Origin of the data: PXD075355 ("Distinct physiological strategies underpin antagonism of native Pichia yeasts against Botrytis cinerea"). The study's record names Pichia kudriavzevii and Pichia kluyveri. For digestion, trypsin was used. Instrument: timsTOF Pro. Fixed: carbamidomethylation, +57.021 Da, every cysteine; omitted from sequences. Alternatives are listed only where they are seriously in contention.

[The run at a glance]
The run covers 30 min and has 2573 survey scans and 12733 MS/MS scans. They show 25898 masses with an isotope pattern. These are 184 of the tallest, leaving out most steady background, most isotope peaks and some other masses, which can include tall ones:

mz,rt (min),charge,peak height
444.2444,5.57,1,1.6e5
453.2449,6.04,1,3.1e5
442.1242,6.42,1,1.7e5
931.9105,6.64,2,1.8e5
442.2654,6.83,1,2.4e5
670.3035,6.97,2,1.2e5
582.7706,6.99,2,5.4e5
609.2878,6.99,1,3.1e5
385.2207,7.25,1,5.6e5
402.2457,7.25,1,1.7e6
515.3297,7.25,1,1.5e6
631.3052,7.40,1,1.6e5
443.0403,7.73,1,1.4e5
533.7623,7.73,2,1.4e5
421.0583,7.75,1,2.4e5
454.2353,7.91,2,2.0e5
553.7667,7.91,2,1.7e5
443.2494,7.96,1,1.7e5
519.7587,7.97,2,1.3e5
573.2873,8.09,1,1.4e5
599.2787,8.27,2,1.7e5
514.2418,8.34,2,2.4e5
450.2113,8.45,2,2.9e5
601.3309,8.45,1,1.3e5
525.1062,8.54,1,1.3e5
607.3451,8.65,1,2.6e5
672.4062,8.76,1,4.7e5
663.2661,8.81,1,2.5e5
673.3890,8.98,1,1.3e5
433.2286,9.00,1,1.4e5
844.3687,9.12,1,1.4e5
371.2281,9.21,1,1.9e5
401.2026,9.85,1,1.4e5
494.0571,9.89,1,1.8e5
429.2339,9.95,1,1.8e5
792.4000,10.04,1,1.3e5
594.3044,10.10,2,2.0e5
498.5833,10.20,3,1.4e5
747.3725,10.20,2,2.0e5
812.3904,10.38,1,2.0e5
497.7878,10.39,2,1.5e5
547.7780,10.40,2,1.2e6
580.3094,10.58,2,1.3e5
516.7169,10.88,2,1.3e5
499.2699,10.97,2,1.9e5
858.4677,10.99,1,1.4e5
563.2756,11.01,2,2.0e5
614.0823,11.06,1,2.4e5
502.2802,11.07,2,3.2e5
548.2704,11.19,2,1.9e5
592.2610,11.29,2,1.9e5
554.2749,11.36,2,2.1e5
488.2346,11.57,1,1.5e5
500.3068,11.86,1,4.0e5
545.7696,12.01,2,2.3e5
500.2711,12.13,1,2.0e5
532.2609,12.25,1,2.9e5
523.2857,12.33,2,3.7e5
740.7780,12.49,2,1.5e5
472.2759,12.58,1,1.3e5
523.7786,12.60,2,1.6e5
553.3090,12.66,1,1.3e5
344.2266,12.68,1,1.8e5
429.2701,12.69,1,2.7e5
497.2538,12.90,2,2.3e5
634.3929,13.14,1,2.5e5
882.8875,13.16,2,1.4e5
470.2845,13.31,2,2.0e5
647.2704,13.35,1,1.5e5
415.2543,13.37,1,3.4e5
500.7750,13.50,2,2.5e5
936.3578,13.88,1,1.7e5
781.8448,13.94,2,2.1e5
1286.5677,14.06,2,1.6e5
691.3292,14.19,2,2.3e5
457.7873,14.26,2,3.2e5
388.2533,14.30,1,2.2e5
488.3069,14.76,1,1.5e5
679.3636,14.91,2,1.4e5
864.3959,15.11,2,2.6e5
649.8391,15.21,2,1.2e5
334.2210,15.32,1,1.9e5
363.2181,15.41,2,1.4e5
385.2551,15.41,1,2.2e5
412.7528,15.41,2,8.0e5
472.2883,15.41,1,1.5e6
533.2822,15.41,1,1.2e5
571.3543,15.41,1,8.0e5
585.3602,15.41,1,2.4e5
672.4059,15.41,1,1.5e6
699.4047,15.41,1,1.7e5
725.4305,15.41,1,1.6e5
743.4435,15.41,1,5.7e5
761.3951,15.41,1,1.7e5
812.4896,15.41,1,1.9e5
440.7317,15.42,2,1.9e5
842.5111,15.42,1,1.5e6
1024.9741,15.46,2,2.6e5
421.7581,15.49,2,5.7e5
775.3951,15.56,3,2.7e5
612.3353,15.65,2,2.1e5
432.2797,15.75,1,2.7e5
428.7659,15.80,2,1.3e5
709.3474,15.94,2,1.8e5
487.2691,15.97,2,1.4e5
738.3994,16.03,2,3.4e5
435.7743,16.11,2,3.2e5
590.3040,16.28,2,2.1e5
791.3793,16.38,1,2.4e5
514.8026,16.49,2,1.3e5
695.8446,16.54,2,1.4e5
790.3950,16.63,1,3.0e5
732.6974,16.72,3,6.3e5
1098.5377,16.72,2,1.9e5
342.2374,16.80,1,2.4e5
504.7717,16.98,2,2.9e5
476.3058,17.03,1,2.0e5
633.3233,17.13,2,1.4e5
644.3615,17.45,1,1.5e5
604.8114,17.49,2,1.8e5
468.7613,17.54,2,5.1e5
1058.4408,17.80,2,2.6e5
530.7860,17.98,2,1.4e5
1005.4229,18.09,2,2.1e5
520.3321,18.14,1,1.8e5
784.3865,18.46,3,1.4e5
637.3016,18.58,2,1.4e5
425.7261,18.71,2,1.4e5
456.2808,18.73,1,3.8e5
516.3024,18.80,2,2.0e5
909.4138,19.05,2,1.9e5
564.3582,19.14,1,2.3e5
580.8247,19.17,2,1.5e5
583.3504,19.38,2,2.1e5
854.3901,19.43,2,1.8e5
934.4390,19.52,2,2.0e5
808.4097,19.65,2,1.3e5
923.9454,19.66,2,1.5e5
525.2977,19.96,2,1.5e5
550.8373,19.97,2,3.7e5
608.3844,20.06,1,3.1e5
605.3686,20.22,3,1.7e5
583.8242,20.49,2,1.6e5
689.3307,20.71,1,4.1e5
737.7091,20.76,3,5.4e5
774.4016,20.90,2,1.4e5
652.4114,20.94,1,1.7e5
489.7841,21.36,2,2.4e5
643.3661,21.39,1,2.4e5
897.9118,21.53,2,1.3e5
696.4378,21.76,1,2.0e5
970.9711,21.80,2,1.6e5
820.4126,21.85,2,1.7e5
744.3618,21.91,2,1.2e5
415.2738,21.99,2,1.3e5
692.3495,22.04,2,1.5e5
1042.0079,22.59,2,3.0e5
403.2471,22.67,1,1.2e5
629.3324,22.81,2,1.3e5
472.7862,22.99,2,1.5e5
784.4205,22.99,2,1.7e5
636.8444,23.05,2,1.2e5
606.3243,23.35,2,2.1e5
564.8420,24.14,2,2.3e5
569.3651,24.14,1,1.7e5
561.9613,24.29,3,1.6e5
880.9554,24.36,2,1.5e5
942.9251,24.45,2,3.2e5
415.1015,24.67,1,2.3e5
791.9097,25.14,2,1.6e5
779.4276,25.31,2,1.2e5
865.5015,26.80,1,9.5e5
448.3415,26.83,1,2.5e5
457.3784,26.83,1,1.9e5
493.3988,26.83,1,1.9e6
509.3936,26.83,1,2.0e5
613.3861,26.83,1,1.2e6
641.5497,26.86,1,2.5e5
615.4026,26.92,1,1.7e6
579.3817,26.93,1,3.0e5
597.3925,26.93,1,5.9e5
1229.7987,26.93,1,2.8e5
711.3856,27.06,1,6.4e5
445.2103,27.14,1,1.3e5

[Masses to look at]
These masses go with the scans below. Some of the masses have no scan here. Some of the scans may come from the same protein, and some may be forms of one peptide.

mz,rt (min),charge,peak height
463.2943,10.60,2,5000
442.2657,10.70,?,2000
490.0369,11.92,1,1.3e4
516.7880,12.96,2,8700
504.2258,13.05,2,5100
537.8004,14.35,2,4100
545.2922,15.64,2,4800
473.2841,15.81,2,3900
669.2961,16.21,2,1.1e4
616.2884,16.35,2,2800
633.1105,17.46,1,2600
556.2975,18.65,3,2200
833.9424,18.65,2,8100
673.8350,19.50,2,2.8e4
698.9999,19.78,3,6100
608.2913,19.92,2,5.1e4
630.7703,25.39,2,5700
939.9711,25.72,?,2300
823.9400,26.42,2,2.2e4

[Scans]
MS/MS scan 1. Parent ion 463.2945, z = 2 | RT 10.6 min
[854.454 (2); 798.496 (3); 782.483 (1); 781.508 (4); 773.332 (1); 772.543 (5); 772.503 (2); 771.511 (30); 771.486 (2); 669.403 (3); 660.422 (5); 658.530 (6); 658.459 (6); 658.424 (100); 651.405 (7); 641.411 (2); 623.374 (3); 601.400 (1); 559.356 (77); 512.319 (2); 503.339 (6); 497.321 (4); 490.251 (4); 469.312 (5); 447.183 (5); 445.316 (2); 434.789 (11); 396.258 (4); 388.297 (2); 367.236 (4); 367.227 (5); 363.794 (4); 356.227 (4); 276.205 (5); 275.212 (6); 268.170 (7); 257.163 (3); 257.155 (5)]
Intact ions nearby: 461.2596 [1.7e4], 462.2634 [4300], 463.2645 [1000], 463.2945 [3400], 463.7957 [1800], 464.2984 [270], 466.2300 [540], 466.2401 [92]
Explained peaks:
275.21 y2+
388.30 y3+
445.32 y4+
559.36 y6+
658.42 y7+
771.51 y8+
434.79 y9++
268.17 b3+
367.24 b4+
641.41 y7-NH3+
Possible peptides:
- GPIVGGGIKK: 99%
Source protein: Translation machinery-associated protein 7 (DAPK24_053060, A0AAV5RB74)

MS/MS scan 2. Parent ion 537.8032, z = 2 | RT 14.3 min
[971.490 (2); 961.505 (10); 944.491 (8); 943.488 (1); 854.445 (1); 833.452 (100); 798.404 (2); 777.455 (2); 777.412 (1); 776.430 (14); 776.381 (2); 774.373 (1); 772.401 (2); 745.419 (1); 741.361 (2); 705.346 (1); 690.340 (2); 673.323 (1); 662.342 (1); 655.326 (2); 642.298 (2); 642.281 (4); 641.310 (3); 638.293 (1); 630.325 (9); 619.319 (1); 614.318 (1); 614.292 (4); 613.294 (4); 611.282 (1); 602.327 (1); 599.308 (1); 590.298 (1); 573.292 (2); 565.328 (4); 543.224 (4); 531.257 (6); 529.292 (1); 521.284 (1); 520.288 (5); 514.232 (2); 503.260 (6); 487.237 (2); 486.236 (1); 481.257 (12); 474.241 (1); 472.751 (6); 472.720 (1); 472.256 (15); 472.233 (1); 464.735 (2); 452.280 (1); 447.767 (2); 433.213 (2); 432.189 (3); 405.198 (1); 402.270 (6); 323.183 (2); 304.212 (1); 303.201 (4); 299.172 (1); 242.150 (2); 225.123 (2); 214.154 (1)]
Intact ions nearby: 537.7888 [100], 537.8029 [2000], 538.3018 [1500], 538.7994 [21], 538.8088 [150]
Explained peaks:
303.20 y3+
402.27 y4+
565.33 y5+
776.43 y7+
833.45 y8+
961.51 y9+
481.26 y9++
242.15 b2+
299.17 b3+
673.32 b6+
772.40 b7+
662.34 y6-NH3+
944.49 y9-NH3+
472.75 y9-NH3++
225.12 b2-NH3+
655.33 b6-H2O+
854.45 b8-NH3+
214.15 a2+
529.29 parent-NH3++
432.19 internal GPNY
630.33 internal PNYVVG
Possible peptides:
- IQGPNYVVGK: 99%
Source protein: Elongation factor 2 (DAPK24_044620, A0AAV5R8M9)

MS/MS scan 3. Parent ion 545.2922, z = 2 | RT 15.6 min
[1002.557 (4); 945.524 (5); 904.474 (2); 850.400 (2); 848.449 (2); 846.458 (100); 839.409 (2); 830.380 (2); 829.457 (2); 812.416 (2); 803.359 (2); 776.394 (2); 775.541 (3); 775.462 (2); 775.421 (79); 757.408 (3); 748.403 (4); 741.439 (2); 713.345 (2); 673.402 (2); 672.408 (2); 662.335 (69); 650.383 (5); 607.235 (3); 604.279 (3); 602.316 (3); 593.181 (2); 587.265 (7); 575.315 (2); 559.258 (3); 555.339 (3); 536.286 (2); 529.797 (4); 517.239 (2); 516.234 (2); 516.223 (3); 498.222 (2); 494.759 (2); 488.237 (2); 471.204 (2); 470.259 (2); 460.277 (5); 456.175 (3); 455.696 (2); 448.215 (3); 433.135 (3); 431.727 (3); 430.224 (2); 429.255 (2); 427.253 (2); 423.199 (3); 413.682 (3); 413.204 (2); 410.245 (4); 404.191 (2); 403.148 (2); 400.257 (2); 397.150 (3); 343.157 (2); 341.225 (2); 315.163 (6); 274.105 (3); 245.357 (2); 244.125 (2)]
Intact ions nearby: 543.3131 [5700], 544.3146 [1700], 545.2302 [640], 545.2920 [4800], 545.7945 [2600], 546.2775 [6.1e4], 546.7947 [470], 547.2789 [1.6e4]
Explained peaks:
460.28 y4+
575.32 y5+
662.34 y6+
775.42 y7+
846.46 y8+
945.52 y9+
1002.56 y10+
244.13 b3+
315.16 b4+
830.38 b9+
757.41 y7-H2O+
410.25 b5-H2O+
536.29 parent-H2O++
403.15 internal SDEA
Possible peptides:
- SGVAISDEALK: 99%
Source protein: Cofilin (DAPK24_005380, A0AAV5QYX3)

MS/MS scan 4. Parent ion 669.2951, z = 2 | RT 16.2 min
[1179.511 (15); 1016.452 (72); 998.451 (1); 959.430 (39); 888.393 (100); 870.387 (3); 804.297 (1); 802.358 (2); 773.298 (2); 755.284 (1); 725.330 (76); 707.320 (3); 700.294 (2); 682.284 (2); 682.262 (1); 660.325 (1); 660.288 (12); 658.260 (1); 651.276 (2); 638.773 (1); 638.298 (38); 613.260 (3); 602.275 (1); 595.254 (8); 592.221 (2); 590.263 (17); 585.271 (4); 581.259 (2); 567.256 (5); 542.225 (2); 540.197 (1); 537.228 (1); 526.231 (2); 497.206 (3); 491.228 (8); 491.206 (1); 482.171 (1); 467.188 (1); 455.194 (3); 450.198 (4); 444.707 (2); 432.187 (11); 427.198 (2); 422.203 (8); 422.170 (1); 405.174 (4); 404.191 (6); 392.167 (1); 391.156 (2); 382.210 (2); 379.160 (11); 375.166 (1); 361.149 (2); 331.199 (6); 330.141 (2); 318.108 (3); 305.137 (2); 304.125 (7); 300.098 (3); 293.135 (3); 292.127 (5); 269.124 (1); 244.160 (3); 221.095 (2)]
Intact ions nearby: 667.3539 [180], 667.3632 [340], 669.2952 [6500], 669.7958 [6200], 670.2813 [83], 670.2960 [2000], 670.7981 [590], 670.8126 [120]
Explained peaks:
331.20 y3+
491.23 y4+
638.30 y5+
725.33 y6+
888.39 y7+
959.43 y8+
1016.45 y9+
1179.51 y10+
590.26 y10++
379.16 b4+
450.20 b5+
613.26 b6+
700.29 b7+
707.32 y6-H2O+
870.39 y7-H2O+
998.45 y9-H2O+
581.26 y10-H2O++
304.13 b3-H2O+
361.15 b4-H2O+
432.19 b5-H2O+
595.25 b6-H2O+
682.28 b7-H2O+
422.20 a5+
585.27 a6+
660.29 parent-H2O++
292.13 internal YGA
455.19 internal YGAY
482.17 internal SFCS
Possible peptides:
- GTYGAYSFCSPK: 99%
Source protein: 1,3-beta-glucanosyltransferase (DAPK24_008870, A0AAV5QZ86)

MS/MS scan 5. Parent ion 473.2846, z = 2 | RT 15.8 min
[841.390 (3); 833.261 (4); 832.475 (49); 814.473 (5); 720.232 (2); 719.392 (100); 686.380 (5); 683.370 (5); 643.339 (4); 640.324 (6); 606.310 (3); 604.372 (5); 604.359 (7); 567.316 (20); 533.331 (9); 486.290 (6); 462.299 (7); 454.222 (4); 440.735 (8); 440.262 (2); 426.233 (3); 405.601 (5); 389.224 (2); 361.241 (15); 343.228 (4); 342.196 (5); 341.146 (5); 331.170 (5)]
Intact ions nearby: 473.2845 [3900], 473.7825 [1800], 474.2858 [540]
Explained peaks:
361.24 y3+
462.30 y4+
533.33 y5+
604.37 y6+
719.39 y7+
832.48 y8+
342.20 b3+
343.23 y3-H2O+
814.47 y8-H2O+
567.32 b6-H2O+
Possible peptides:
- ILDAATITK: 99%
Source protein: RidA family protein (DAPK24_051310, A0AAV5RBH5)

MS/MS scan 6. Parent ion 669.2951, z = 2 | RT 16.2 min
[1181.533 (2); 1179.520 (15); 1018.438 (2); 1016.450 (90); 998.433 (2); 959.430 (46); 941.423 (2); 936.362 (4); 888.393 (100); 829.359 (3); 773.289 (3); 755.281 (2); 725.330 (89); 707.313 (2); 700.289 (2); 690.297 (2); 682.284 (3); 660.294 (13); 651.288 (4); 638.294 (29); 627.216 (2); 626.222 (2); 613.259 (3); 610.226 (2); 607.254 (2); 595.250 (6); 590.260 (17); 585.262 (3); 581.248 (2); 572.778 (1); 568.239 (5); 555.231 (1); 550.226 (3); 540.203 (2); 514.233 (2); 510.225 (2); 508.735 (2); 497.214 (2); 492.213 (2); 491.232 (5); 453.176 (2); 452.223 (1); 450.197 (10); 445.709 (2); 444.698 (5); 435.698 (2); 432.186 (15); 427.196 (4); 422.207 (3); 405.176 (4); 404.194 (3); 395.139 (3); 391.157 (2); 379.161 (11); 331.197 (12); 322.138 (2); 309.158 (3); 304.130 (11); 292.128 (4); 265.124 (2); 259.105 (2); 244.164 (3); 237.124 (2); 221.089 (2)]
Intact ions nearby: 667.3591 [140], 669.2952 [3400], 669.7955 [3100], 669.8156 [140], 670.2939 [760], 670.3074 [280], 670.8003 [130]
Same precursor as scan 4 and at about the same time. Recurring here: that scan's y4+, y5+, y6+, y7+, y8+, y9+, y10+ and y10++.
Explained peaks:
244.16 y2+
331.20 y3+
491.23 y4+
638.29 y5+
725.33 y6+
888.39 y7+
444.70 y7++
959.43 y8+
1016.45 y9+
508.74 y9++
1179.52 y10+
590.26 y10++
322.14 b3+
379.16 b4+
450.20 b5+
613.26 b6+
700.29 b7+
707.31 y6-H2O+
435.70 y7-H2O++
941.42 y8-H2O+
998.43 y9-H2O+
581.25 y10-H2O++
304.13 b3-H2O+
432.19 b5-H2O+
595.25 b6-H2O+
682.28 b7-H2O+
829.36 b8-H2O+
585.26 a6+
660.29 parent-H2O++
292.13 internal YGA
395.14 internal SFC
Possible peptides:
- GTYGAYSFCSPK: 99%
Source protein: 1,3-beta-glucanosyltransferase (DAPK24_008870, A0AAV5QZ86)

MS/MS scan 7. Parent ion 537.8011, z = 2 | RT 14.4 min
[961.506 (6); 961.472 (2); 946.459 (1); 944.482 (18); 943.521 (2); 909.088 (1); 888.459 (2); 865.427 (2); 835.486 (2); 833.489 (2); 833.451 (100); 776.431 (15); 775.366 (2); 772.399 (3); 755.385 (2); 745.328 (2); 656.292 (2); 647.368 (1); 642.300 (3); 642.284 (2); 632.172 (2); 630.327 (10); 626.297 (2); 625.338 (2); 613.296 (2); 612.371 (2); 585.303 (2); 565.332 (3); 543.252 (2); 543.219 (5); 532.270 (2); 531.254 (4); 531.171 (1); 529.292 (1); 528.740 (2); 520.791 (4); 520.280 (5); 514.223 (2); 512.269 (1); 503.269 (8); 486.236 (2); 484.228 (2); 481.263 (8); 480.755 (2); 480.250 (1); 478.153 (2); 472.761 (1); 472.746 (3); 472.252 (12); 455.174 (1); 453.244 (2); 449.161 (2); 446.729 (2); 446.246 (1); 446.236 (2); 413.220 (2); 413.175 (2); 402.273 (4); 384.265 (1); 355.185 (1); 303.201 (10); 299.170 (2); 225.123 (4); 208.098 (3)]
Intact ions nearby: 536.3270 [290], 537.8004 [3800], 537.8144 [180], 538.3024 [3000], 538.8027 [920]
Same precursor as scan 2 and at about the same time. The peaks in common include that scan's b7+, y3+, y4+, y5+, y7+, y8+, y9+ and y9++.
Explained peaks:
303.20 y3+
402.27 y4+
565.33 y5+
776.43 y7+
833.45 y8+
961.51 y9+
481.26 y9++
299.17 b3+
772.40 b7+
944.48 y9-NH3+
472.75 y9-NH3++
225.12 b2-NH3+
656.29 b6-NH3+
755.39 b7-NH3+
529.29 parent-NH3++
630.33 internal PNYVVG
Possible peptides:
- IQGPNYVVGK: 99%
Source protein: Elongation factor 2 (DAPK24_044620, A0AAV5R8M9)

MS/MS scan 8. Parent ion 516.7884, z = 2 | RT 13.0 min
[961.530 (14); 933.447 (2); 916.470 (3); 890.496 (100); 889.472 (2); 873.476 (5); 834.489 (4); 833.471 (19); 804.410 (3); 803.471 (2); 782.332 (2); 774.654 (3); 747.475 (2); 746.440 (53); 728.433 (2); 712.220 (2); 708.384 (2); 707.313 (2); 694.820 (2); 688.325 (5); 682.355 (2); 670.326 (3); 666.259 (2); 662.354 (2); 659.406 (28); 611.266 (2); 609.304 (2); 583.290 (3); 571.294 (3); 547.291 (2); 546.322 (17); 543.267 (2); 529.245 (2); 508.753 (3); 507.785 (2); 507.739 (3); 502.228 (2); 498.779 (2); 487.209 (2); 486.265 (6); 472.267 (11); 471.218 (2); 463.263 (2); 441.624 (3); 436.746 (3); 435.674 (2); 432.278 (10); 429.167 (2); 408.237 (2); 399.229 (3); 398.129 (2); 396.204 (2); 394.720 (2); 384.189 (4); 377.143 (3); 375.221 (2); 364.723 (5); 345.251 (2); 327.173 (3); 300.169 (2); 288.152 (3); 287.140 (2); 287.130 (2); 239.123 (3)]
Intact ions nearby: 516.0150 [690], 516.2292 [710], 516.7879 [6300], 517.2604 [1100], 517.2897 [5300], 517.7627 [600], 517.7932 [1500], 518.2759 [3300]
Explained peaks:
345.25 y3+
432.28 y4+
546.32 y5+
659.41 y6+
746.44 y7+
833.47 y8+
890.50 y9+
961.53 y10+
287.14 b4+
688.33 b8+
728.43 y7-H2O+
364.72 y7-H2O++
408.24 y8-H2O++
873.48 y9-NH3+
436.75 y9-H2O++
472.27 y10-H2O++
583.29 b7-H2O+
670.33 b8-H2O+
507.79 parent-H2O++
Possible peptides:
- AAGSSLNSVVK: 99%
Source protein: RidA family protein (DAPK24_051310, A0AAV5RBH5)

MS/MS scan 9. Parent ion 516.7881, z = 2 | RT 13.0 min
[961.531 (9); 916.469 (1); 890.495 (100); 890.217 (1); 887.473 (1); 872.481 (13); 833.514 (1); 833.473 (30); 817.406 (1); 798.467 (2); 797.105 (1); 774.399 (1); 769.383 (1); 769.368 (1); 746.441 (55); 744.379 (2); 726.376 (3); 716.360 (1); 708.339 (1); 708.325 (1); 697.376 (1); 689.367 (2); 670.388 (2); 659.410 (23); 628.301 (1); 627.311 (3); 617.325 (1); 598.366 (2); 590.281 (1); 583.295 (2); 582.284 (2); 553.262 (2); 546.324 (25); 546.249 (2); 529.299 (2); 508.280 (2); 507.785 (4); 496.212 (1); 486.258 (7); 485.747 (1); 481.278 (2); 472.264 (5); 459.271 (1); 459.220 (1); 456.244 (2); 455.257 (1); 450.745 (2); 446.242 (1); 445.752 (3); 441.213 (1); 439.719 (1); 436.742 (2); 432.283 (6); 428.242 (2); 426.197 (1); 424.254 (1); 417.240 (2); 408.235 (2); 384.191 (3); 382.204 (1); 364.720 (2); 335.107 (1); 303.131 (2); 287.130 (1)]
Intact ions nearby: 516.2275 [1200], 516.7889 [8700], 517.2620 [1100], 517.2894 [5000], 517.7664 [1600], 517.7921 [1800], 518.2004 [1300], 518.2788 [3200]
Same precursor as scan 8 and at about the same time. Shared peaks include that scan's y4+, y5+, y6+, y7+, y8+, y9+ and y10+.
Explained peaks:
432.28 y4+
546.32 y5+
659.41 y6+
746.44 y7+
833.47 y8+
417.24 y8++
890.50 y9+
445.75 y9++
961.53 y10+
529.30 y5-NH3+
364.72 y7-H2O++
408.24 y8-H2O++
872.48 y9-H2O+
436.74 y9-H2O++
472.26 y10-H2O++
769.38 b9-H2O+
507.79 parent-H2O++
508.28 parent-NH3++
303.13 internal AGSS
Possible peptides:
- AAGSSLNSVVK: 99%
Source protein: RidA family protein (DAPK24_051310, A0AAV5RBH5)

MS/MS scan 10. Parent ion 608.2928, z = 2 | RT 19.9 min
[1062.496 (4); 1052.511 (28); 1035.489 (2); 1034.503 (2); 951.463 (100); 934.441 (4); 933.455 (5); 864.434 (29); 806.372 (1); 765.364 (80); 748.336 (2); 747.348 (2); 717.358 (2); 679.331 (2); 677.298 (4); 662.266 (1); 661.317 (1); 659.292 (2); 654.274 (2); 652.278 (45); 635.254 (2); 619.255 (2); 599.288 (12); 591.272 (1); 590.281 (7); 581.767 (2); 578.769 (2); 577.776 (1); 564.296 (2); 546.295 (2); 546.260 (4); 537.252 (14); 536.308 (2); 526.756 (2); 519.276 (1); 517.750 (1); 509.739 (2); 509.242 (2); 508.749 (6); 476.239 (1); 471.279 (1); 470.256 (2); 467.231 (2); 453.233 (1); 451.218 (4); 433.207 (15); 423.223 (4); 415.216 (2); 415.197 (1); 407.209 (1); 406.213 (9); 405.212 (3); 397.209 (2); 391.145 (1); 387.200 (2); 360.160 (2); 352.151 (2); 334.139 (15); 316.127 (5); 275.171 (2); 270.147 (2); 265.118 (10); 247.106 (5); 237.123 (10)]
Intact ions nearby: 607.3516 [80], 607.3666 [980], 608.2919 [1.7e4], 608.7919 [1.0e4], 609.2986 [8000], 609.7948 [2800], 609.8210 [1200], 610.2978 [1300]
Explained peaks:
275.17 y2+
406.21 y3+
537.25 y4+
652.28 y5+
765.36 y6+
864.43 y7+
951.46 y8+
476.24 y8++
1052.51 y9+
526.76 y9++
265.12 b2+
352.15 b3+
451.22 b4+
564.30 b5+
679.33 b6+
635.25 y5-NH3+
747.35 y6-H2O+
748.34 y6-NH3+
933.46 y8-H2O+
934.44 y8-NH3+
467.23 y8-H2O++
1034.50 y9-H2O+
1035.49 y9-NH3+
517.75 y9-H2O++
247.11 b2-H2O+
334.14 b3-H2O+
433.21 b4-H2O+
546.30 b5-H2O+
661.32 b6-H2O+
237.12 a2+
423.22 a4+
536.31 a5+
599.29 parent-H2O++
360.16 internal IDM
391.15 internal MMQ
415.22 internal SVID
Possible peptides:
- YTSVIDMMQK: 99%
Source protein: 1,3-beta-glucanosyltransferase (C5L36_0B08490, A0A2U9R2R3)

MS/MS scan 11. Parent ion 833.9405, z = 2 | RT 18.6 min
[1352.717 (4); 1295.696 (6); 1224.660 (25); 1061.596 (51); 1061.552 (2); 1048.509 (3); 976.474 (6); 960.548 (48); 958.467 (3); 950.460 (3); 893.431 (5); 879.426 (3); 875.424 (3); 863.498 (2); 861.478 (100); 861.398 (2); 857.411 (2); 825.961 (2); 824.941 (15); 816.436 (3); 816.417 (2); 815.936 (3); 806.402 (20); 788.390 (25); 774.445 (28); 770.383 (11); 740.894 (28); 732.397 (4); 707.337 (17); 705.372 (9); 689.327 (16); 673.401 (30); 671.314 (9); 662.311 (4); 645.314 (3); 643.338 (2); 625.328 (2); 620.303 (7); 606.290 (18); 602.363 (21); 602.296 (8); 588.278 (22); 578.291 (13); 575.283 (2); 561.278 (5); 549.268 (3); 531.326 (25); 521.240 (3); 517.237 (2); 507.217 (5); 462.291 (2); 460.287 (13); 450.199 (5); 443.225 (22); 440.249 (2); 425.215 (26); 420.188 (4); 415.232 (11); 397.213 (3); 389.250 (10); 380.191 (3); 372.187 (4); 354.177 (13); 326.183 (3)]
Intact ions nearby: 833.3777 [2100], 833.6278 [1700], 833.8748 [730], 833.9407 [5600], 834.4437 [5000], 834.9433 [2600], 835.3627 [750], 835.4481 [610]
Explained peaks:
389.25 y3+
460.29 y4+
531.33 y5+
602.36 y6+
673.40 y7+
774.45 y8+
861.48 y9+
960.55 y10+
1061.60 y11+
1224.66 y12+
1295.70 y13+
1352.72 y14+
705.37 y15++
740.89 y16++
372.19 b5+
443.23 b6+
606.29 b7+
707.34 b8+
806.40 b9+
893.43 b10+
354.18 b5-H2O+
425.22 b6-H2O+
588.28 b7-H2O+
689.33 b8-H2O+
788.39 b9-H2O+
875.42 b10-H2O+
976.47 b11-H2O+
415.23 a6+
578.29 a7+
824.94 parent-H2O++
Possible peptides:
- SVAGGAYTVSTAAAATIR: 99%
Source protein: 60S ribosomal protein L43-A (BOH78_3858, A0A1V2LIK3)

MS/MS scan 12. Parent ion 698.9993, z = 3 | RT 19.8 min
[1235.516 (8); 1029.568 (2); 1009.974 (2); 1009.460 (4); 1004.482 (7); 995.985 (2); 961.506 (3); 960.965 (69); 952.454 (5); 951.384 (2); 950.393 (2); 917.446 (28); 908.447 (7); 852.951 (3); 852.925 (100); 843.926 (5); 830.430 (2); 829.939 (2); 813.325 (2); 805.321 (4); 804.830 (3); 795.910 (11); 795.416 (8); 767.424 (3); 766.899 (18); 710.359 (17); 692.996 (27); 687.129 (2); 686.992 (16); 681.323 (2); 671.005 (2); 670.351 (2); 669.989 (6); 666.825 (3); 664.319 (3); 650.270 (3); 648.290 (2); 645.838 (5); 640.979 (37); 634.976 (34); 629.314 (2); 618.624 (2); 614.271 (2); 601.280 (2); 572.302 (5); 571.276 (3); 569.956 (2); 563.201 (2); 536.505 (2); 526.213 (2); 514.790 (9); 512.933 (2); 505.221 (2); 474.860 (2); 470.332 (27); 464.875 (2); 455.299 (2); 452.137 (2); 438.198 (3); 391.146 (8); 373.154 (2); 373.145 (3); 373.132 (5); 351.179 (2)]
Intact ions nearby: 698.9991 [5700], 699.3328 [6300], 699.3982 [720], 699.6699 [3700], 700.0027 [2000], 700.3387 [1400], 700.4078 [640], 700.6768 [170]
Explained peaks: -
Possible peptides: not identified

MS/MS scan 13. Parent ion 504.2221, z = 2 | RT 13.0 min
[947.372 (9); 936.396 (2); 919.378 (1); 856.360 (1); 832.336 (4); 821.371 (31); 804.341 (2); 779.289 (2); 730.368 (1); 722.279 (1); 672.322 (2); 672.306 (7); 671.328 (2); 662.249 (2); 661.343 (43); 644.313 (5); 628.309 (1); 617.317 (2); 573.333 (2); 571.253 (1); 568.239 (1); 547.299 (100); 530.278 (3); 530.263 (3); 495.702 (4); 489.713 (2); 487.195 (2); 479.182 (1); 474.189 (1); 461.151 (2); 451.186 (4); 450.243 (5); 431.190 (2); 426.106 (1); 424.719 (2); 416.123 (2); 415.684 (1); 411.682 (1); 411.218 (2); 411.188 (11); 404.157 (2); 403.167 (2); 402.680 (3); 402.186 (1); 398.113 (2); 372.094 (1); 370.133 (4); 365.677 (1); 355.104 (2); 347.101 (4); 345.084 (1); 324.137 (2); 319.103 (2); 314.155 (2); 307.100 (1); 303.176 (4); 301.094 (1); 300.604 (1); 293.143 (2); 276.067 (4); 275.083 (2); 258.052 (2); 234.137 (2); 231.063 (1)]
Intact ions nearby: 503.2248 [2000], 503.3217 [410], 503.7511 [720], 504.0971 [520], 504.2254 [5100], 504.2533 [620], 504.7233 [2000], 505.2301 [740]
Explained peaks: -
Possible peptides: no confident match

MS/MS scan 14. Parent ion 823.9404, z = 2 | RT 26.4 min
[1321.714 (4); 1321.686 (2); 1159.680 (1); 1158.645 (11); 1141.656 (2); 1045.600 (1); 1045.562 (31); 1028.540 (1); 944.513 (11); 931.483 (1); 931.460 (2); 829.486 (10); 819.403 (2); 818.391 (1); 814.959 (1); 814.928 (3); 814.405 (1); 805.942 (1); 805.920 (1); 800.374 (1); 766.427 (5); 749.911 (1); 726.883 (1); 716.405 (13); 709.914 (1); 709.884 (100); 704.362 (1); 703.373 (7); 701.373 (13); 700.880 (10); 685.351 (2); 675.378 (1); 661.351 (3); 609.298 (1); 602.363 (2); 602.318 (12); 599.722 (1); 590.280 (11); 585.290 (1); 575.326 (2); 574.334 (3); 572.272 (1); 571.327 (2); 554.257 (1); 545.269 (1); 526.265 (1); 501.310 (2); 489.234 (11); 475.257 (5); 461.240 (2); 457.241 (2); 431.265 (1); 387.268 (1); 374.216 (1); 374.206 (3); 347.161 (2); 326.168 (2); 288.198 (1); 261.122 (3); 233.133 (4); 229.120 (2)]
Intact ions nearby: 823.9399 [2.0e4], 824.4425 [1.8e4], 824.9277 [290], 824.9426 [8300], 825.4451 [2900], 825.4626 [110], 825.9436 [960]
Explained peaks:
288.20 y2+
387.27 y3+
501.31 y4+
602.36 y5+
716.41 y6+
829.49 y7+
944.51 y8+
1045.56 y9+
1158.65 y10+
1321.71 y11+
661.35 y11++
709.88 y12++
766.43 y13++
229.12 b2+
326.17 b3+
489.23 b4+
602.32 b5+
703.37 b6+
818.39 b7+
931.48 b8+
1028.54 y9-NH3+
700.88 y12-H2O++
701.37 y12-NH3++
685.35 b6-H2O+
800.37 b7-H2O+
461.24 a4+
814.93 parent-H2O++
261.12 internal PY
374.21 internal LPY
475.26 internal PYLT
590.28 internal PYLTD
Possible peptides:
- DLPYLTDLNTNVLR: 99%
Source protein: 1,3-beta-glucanosyltransferase (DAPK24_008870, A0AAV5QZ86)

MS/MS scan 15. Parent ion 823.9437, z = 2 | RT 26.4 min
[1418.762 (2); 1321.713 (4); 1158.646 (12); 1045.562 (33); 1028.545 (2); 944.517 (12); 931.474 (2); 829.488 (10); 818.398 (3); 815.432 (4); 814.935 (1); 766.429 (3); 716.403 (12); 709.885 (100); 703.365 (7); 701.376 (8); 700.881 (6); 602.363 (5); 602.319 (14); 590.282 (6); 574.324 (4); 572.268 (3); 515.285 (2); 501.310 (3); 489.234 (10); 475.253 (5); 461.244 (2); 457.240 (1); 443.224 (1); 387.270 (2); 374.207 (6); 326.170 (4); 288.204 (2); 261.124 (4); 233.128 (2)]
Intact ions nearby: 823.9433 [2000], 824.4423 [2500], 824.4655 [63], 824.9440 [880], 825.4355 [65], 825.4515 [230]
The same precursor as scan 14 and at about the same time. Recurring here: scan 14's y6+, y7+, y8+, y9+, y10+, y11+, y12++ and y13++.
Explained peaks:
288.20 y2+
387.27 y3+
501.31 y4+
602.36 y5+
716.40 y6+
829.49 y7+
944.52 y8+
1045.56 y9+
1158.65 y10+
1321.71 y11+
1418.76 y12+
709.89 y12++
766.43 y13++
326.17 b3+
489.23 b4+
602.32 b5+
703.37 b6+
818.40 b7+
931.47 b8+
1028.55 y9-NH3+
700.88 y12-H2O++
701.38 y12-NH3++
574.32 a5+
814.94 parent-H2O++
815.43 parent-NH3++
233.13 internal PY-CO
261.12 internal PY
374.21 internal LPY
443.22 internal LNTN
475.25 internal PYLT
590.28 internal PYLTD
Possible peptides:
- DLPYLTDLNTNVLR: 99%
Source protein: 1,3-beta-glucanosyltransferase (DAPK24_008870, A0AAV5QZ86)

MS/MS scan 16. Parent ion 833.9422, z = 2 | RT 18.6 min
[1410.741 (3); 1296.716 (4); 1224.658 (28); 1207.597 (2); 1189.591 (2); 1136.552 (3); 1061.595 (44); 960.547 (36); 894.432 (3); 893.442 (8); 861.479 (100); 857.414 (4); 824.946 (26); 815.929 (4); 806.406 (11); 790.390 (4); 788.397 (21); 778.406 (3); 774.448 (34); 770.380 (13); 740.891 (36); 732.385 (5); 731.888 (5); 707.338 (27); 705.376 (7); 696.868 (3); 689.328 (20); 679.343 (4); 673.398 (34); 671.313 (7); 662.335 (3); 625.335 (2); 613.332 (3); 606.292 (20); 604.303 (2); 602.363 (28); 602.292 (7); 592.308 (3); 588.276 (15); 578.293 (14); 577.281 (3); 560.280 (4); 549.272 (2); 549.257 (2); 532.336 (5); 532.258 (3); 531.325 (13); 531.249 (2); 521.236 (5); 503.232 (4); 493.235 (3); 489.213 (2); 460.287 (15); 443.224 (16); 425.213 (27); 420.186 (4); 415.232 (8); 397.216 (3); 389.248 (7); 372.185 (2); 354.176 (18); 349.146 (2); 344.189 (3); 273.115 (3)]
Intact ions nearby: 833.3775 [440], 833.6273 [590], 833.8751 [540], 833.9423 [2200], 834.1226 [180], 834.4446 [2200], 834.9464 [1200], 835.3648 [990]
Same precursor as scan 11 and at about the same time. The peaks in common include that scan's y7+, y8+, y9+, y10+, y11+, y12+, y15++ and y16++.
Explained peaks:
389.25 y3+
460.29 y4+
531.33 y5+
602.36 y6+
673.40 y7+
774.45 y8+
861.48 y9+
960.55 y10+
1061.60 y11+
1224.66 y12+
705.38 y15++
740.89 y16++
372.19 b5+
443.22 b6+
606.29 b7+
707.34 b8+
806.41 b9+
893.44 b10+
1136.55 b13+
1207.60 b14+
696.87 y15-NH3++
731.89 y16-H2O++
732.39 y16-NH3++
354.18 b5-H2O+
425.21 b6-H2O+
588.28 b7-H2O+
689.33 b8-H2O+
788.40 b9-H2O+
1189.59 b14-H2O+
415.23 a6+
578.29 a7+
679.34 a8+
778.41 a9+
824.95 parent-H2O++
Possible peptides:
- SVAGGAYTVSTAAAATIR: 99%
Source protein: 60S ribosomal protein L43-A (BOH78_3858, A0A1V2LIK3)

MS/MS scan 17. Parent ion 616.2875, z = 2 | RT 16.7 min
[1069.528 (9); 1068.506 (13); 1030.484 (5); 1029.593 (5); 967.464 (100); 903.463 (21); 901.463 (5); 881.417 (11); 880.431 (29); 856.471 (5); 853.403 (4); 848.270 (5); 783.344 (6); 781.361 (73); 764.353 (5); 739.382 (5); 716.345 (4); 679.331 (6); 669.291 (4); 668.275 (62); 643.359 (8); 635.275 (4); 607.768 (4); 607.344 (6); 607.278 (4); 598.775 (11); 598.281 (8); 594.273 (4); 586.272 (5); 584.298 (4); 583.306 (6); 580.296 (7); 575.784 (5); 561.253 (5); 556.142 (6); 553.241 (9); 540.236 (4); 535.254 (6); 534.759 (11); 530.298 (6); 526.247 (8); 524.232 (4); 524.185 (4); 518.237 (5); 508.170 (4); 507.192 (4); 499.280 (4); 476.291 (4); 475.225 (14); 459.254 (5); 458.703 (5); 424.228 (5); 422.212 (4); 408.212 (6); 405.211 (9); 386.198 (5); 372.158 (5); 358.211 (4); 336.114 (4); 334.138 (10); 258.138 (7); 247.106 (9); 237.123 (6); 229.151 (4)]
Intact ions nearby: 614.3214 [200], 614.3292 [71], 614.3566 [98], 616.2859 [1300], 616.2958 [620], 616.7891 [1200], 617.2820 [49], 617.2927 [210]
Against scan 10, this peptide measures about 15.99 Da heavier. The peaks in common include scan 10's b6+. Shifted by that mass: scan 10's y3+ to 422.21, y5+ to 668.28, y6+ to 781.36, y7+ to 880.43, y8+ to 967.46.
Explained peaks:
422.21 y3+
668.28 y5+
781.36 y6+
880.43 y7+
967.46 y8+
1068.51 y9+
534.76 y9++
679.33 b6+
358.21 y3-CH4SO+
903.46 y8-CH4SO+
475.23 y8-H2O++
526.25 y9-NH3++
247.11 b2-H2O+
334.14 b3-H2O+
237.12 a2+
607.28 parent-H2O++
Possible peptides:
- YTSVIDMM(+15.99)QK: 85%
- YTSVIDM(+15.99)MQK: 10%
Localization is not certain.
Source protein: 1,3-beta-glucanosyltransferase (C5L36_0B08490, A0A2U9R2R3)

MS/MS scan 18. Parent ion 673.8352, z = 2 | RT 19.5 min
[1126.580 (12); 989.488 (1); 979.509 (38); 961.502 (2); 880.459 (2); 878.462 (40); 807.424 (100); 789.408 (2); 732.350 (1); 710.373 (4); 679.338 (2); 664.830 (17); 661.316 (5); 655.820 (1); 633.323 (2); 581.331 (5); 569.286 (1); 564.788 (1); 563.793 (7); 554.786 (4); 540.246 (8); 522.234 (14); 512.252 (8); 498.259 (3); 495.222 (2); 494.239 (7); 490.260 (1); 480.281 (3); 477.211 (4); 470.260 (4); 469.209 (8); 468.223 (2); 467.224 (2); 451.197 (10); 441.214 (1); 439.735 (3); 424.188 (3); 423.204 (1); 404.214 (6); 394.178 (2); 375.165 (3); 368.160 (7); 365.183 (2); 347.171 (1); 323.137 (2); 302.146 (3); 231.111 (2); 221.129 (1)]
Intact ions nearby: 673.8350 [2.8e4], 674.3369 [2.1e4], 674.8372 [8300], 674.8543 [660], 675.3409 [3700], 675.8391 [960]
Explained peaks:
480.28 y4+
581.33 y5+
710.37 y6+
807.42 y7+
404.21 y7++
878.46 y8+
439.74 y8++
979.51 y9+
490.26 y9++
1126.58 y10+
563.79 y10++
368.16 b3+
469.21 b4+
540.25 b5+
789.41 y7-H2O+
961.50 y9-H2O+
554.79 y10-H2O++
451.20 b4-H2O+
522.23 b5-H2O+
441.21 a4+
512.25 a5+
664.83 parent-H2O++
498.26 internal PETGL
661.32 internal PETGLY
Possible peptides:
- GYFTAPETGLYK: 99%
Source protein: Flocculin (DAPK24_021110, A0AAV5R4K7)

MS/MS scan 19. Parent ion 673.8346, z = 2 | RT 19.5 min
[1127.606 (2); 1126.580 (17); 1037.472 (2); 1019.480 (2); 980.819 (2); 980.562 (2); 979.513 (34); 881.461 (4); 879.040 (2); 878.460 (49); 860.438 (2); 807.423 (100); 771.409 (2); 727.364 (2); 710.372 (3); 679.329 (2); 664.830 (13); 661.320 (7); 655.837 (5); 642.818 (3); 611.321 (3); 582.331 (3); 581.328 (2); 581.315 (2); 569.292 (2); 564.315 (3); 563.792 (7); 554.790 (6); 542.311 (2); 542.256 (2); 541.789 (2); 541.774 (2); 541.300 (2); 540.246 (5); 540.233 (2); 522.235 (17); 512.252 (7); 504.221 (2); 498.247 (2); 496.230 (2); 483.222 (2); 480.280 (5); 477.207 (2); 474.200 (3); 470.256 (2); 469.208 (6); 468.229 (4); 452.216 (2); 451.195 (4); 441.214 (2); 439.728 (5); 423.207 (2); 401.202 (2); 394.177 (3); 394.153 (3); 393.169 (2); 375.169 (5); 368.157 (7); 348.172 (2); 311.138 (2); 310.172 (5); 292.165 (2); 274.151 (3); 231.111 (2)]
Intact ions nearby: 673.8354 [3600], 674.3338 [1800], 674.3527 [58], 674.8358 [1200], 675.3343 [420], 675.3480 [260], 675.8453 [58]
Same precursor as scan 18 and at about the same time. Recurring here: scan 18's y5+, y6+, y7+, y8+, y8++, y9+, y10+ and y10++.
Explained peaks:
310.17 y2+
480.28 y4+
581.33 y5+
710.37 y6+
807.42 y7+
878.46 y8+
439.73 y8++
979.51 y9+
1126.58 y10+
563.79 y10++
368.16 b3+
469.21 b4+
540.25 b5+
292.17 y2-H2O+
860.44 y8-H2O+
554.79 y10-H2O++
451.20 b4-H2O+
522.24 b5-H2O+
1019.48 b10-H2O+
441.21 a4+
512.25 a5+
664.83 parent-H2O++
311.14 internal YF
401.20 internal ETGL
483.22 internal YFTA
661.32 internal PETGLY
Possible peptides:
- GYFTAPETGLYK: 99%
Source protein: Flocculin (DAPK24_021110, A0AAV5R4K7)

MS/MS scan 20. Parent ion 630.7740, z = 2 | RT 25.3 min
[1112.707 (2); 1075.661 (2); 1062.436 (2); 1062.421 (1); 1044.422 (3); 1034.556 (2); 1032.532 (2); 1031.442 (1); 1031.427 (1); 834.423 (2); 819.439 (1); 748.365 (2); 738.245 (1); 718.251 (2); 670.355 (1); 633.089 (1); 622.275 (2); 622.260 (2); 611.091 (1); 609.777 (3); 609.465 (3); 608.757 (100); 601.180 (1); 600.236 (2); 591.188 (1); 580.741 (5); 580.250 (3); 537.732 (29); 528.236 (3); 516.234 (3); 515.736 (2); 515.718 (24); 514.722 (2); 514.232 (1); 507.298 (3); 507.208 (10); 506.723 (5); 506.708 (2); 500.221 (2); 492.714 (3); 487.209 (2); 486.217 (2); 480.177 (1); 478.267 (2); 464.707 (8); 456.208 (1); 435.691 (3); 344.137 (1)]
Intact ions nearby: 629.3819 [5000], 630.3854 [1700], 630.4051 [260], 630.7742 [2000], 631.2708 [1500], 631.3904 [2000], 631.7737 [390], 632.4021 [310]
Explained peaks: -
Possible peptides: unassigned

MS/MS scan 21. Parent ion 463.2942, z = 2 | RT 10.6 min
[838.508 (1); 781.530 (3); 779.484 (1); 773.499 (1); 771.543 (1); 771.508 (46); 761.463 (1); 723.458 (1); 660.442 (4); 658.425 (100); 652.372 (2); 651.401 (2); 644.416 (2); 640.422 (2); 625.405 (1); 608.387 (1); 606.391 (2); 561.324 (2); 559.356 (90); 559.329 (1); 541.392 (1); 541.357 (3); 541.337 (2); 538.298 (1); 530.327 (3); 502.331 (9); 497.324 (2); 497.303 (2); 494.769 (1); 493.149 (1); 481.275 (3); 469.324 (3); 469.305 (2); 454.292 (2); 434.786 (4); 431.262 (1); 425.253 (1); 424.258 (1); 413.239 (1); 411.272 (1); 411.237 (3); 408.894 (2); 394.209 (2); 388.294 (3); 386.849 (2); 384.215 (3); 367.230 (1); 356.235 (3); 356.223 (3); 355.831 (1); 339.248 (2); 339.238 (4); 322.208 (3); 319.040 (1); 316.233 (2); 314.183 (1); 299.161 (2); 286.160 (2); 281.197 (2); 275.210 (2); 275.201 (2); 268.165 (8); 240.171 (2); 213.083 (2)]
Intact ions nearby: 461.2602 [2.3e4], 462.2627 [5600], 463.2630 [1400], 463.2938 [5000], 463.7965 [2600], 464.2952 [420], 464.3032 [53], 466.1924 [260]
The same precursor as scan 1 and at about the same time. Recurring here: that scan's b3+, b4+, y2+, y3+, y6+, y7+, y8+ and y9++.
Explained peaks:
275.21 y2+
388.29 y3+
502.33 y5+
559.36 y6+
658.43 y7+
771.51 y8+
434.79 y9++
268.17 b3+
367.23 b4+
424.26 b5+
481.28 b6+
538.30 b7+
779.48 b9+
761.46 b9-H2O+
240.17 a3+
339.24 a4+
454.29 parent-H2O++
Possible peptides:
- GPIVGGGIKK: 99%
Source protein: Translation machinery-associated protein 7 (DAPK24_053060, A0AAV5RB74)

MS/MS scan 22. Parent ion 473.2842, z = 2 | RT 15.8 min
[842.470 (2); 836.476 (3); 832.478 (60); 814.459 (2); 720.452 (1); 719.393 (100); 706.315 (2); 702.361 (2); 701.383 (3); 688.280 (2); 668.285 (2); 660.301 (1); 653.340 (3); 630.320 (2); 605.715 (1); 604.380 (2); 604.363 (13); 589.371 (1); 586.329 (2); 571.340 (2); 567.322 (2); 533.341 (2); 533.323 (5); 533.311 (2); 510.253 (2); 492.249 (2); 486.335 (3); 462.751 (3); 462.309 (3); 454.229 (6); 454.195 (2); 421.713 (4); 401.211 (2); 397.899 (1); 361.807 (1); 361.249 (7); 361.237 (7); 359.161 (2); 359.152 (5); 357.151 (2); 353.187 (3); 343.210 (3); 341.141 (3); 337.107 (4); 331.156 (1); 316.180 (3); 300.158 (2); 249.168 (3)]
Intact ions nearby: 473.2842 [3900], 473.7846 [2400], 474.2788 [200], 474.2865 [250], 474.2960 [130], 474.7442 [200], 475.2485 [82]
Same precursor as scan 5 and at about the same time. Recurring here: scan 5's y3+, y5+, y6+, y7+ and y8+.
Explained peaks:
361.25 y3+
533.32 y5+
604.36 y6+
719.39 y7+
832.48 y8+
701.38 y7-H2O+
702.36 y7-NH3+
814.46 y8-H2O+
567.32 b6-H2O+
300.16 internal LDA
Possible peptides:
- ILDAATITK: 99%
Source protein: RidA family protein (DAPK24_051310, A0AAV5RBH5)

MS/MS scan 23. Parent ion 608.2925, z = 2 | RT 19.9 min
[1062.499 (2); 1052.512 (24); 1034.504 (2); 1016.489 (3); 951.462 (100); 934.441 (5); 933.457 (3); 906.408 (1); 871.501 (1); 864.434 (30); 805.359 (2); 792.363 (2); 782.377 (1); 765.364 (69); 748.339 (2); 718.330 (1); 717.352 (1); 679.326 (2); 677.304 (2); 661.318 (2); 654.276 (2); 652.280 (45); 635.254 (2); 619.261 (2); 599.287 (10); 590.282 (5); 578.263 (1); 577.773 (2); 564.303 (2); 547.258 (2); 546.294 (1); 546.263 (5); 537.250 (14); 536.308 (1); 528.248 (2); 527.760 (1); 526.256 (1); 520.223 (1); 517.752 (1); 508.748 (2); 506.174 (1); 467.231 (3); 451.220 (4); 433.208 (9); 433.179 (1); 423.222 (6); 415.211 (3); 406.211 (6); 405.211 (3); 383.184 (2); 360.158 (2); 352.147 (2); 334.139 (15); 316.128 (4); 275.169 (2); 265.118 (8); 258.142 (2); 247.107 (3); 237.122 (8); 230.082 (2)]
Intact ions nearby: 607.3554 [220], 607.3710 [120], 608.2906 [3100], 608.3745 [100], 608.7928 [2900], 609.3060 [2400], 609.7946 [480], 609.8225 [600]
Same precursor as scan 10 and at about the same time. The peaks in common include scan 10's y2+, y3+, y4+, y5+, y6+, y7+, y8+ and y9+.
Explained peaks:
275.17 y2+
406.21 y3+
537.25 y4+
652.28 y5+
765.36 y6+
383.18 y6++
864.43 y7+
951.46 y8+
1052.51 y9+
265.12 b2+
352.15 b3+
451.22 b4+
564.30 b5+
679.33 b6+
258.14 y2-NH3+
520.22 y4-NH3+
635.25 y5-NH3+
748.34 y6-NH3+
933.46 y8-H2O+
934.44 y8-NH3+
467.23 y8-H2O++
1034.50 y9-H2O+
517.75 y9-H2O++
247.11 b2-H2O+
334.14 b3-H2O+
433.21 b4-H2O+
546.29 b5-H2O+
661.32 b6-H2O+
792.36 b7-H2O+
237.12 a2+
423.22 a4+
536.31 a5+
599.29 parent-H2O++
360.16 internal IDM
506.17 internal DMMQ
Possible peptides:
- YTSVIDMMQK: 99%
Source protein: 1,3-beta-glucanosyltransferase (C5L36_0B08490, A0A2U9R2R3)

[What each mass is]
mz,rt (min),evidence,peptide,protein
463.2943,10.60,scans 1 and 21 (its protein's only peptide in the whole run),GPIVGGGIKK,Translation machinery-associated protein 7 (A0AAV5RB74) (rests on one peptide)
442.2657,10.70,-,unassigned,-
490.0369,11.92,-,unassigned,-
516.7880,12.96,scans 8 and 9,AAGSSLNSVVK,RidA family protein (A0AAV5RBH5)
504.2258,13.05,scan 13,unassigned,-
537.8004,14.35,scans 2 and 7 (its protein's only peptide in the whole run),IQGPNYVVGK,Elongation factor 2 (A0AAV5R8M9) (rests on one peptide)
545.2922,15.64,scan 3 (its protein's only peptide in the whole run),SGVAISDEALK,Cofilin (A0AAV5QYX3) (rests on one peptide)
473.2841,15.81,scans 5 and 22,ILDAATITK,RidA family protein (A0AAV5RBH5)
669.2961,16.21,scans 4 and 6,GTYGAYSFCSPK,"1,3-beta-glucanosyltransferase (A0AAV5QZ86)"
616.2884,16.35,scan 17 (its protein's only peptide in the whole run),YTSVIDMM(+15.99)QK (site uncertain),"1,3-beta-glucanosyltransferase (A0A2U9R2R3) (rests on one peptide)"
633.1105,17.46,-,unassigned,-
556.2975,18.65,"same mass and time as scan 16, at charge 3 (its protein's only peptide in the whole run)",SVAGGAYTVSTAAAATIR,60S ribosomal protein L43-A (A0A1V2LIK3) (rests on one peptide)
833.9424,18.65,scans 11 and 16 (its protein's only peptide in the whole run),SVAGGAYTVSTAAAATIR,60S ribosomal protein L43-A (A0A1V2LIK3) (rests on one peptide)
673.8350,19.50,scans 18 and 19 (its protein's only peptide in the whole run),GYFTAPETGLYK,Flocculin (A0AAV5R4K7) (rests on one peptide)
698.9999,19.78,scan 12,unassigned,-
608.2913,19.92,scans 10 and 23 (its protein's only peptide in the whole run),YTSVIDMMQK,"1,3-beta-glucanosyltransferase (A0A2U9R2R3) (rests on one peptide)"
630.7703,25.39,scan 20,unassigned,-
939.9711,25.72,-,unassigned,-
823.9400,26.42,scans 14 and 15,DLPYLTDLNTNVLR,"1,3-beta-glucanosyltransferase (A0AAV5QZ86)"

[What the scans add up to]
- Scans 4, 6, 14 and 15: 2 peptides of 1,3-beta-glucanosyltransferase (DAPK24_008870, A0AAV5QZ86). These scans cover residues 77-90 and 414-425 of its 550 residues.
- Scans 5, 8, 9 and 22: 2 peptides of RidA family protein (DAPK24_051310, A0AAV5RBH5). These scans cover residues 18-26 and 65-75 of its 126 residues.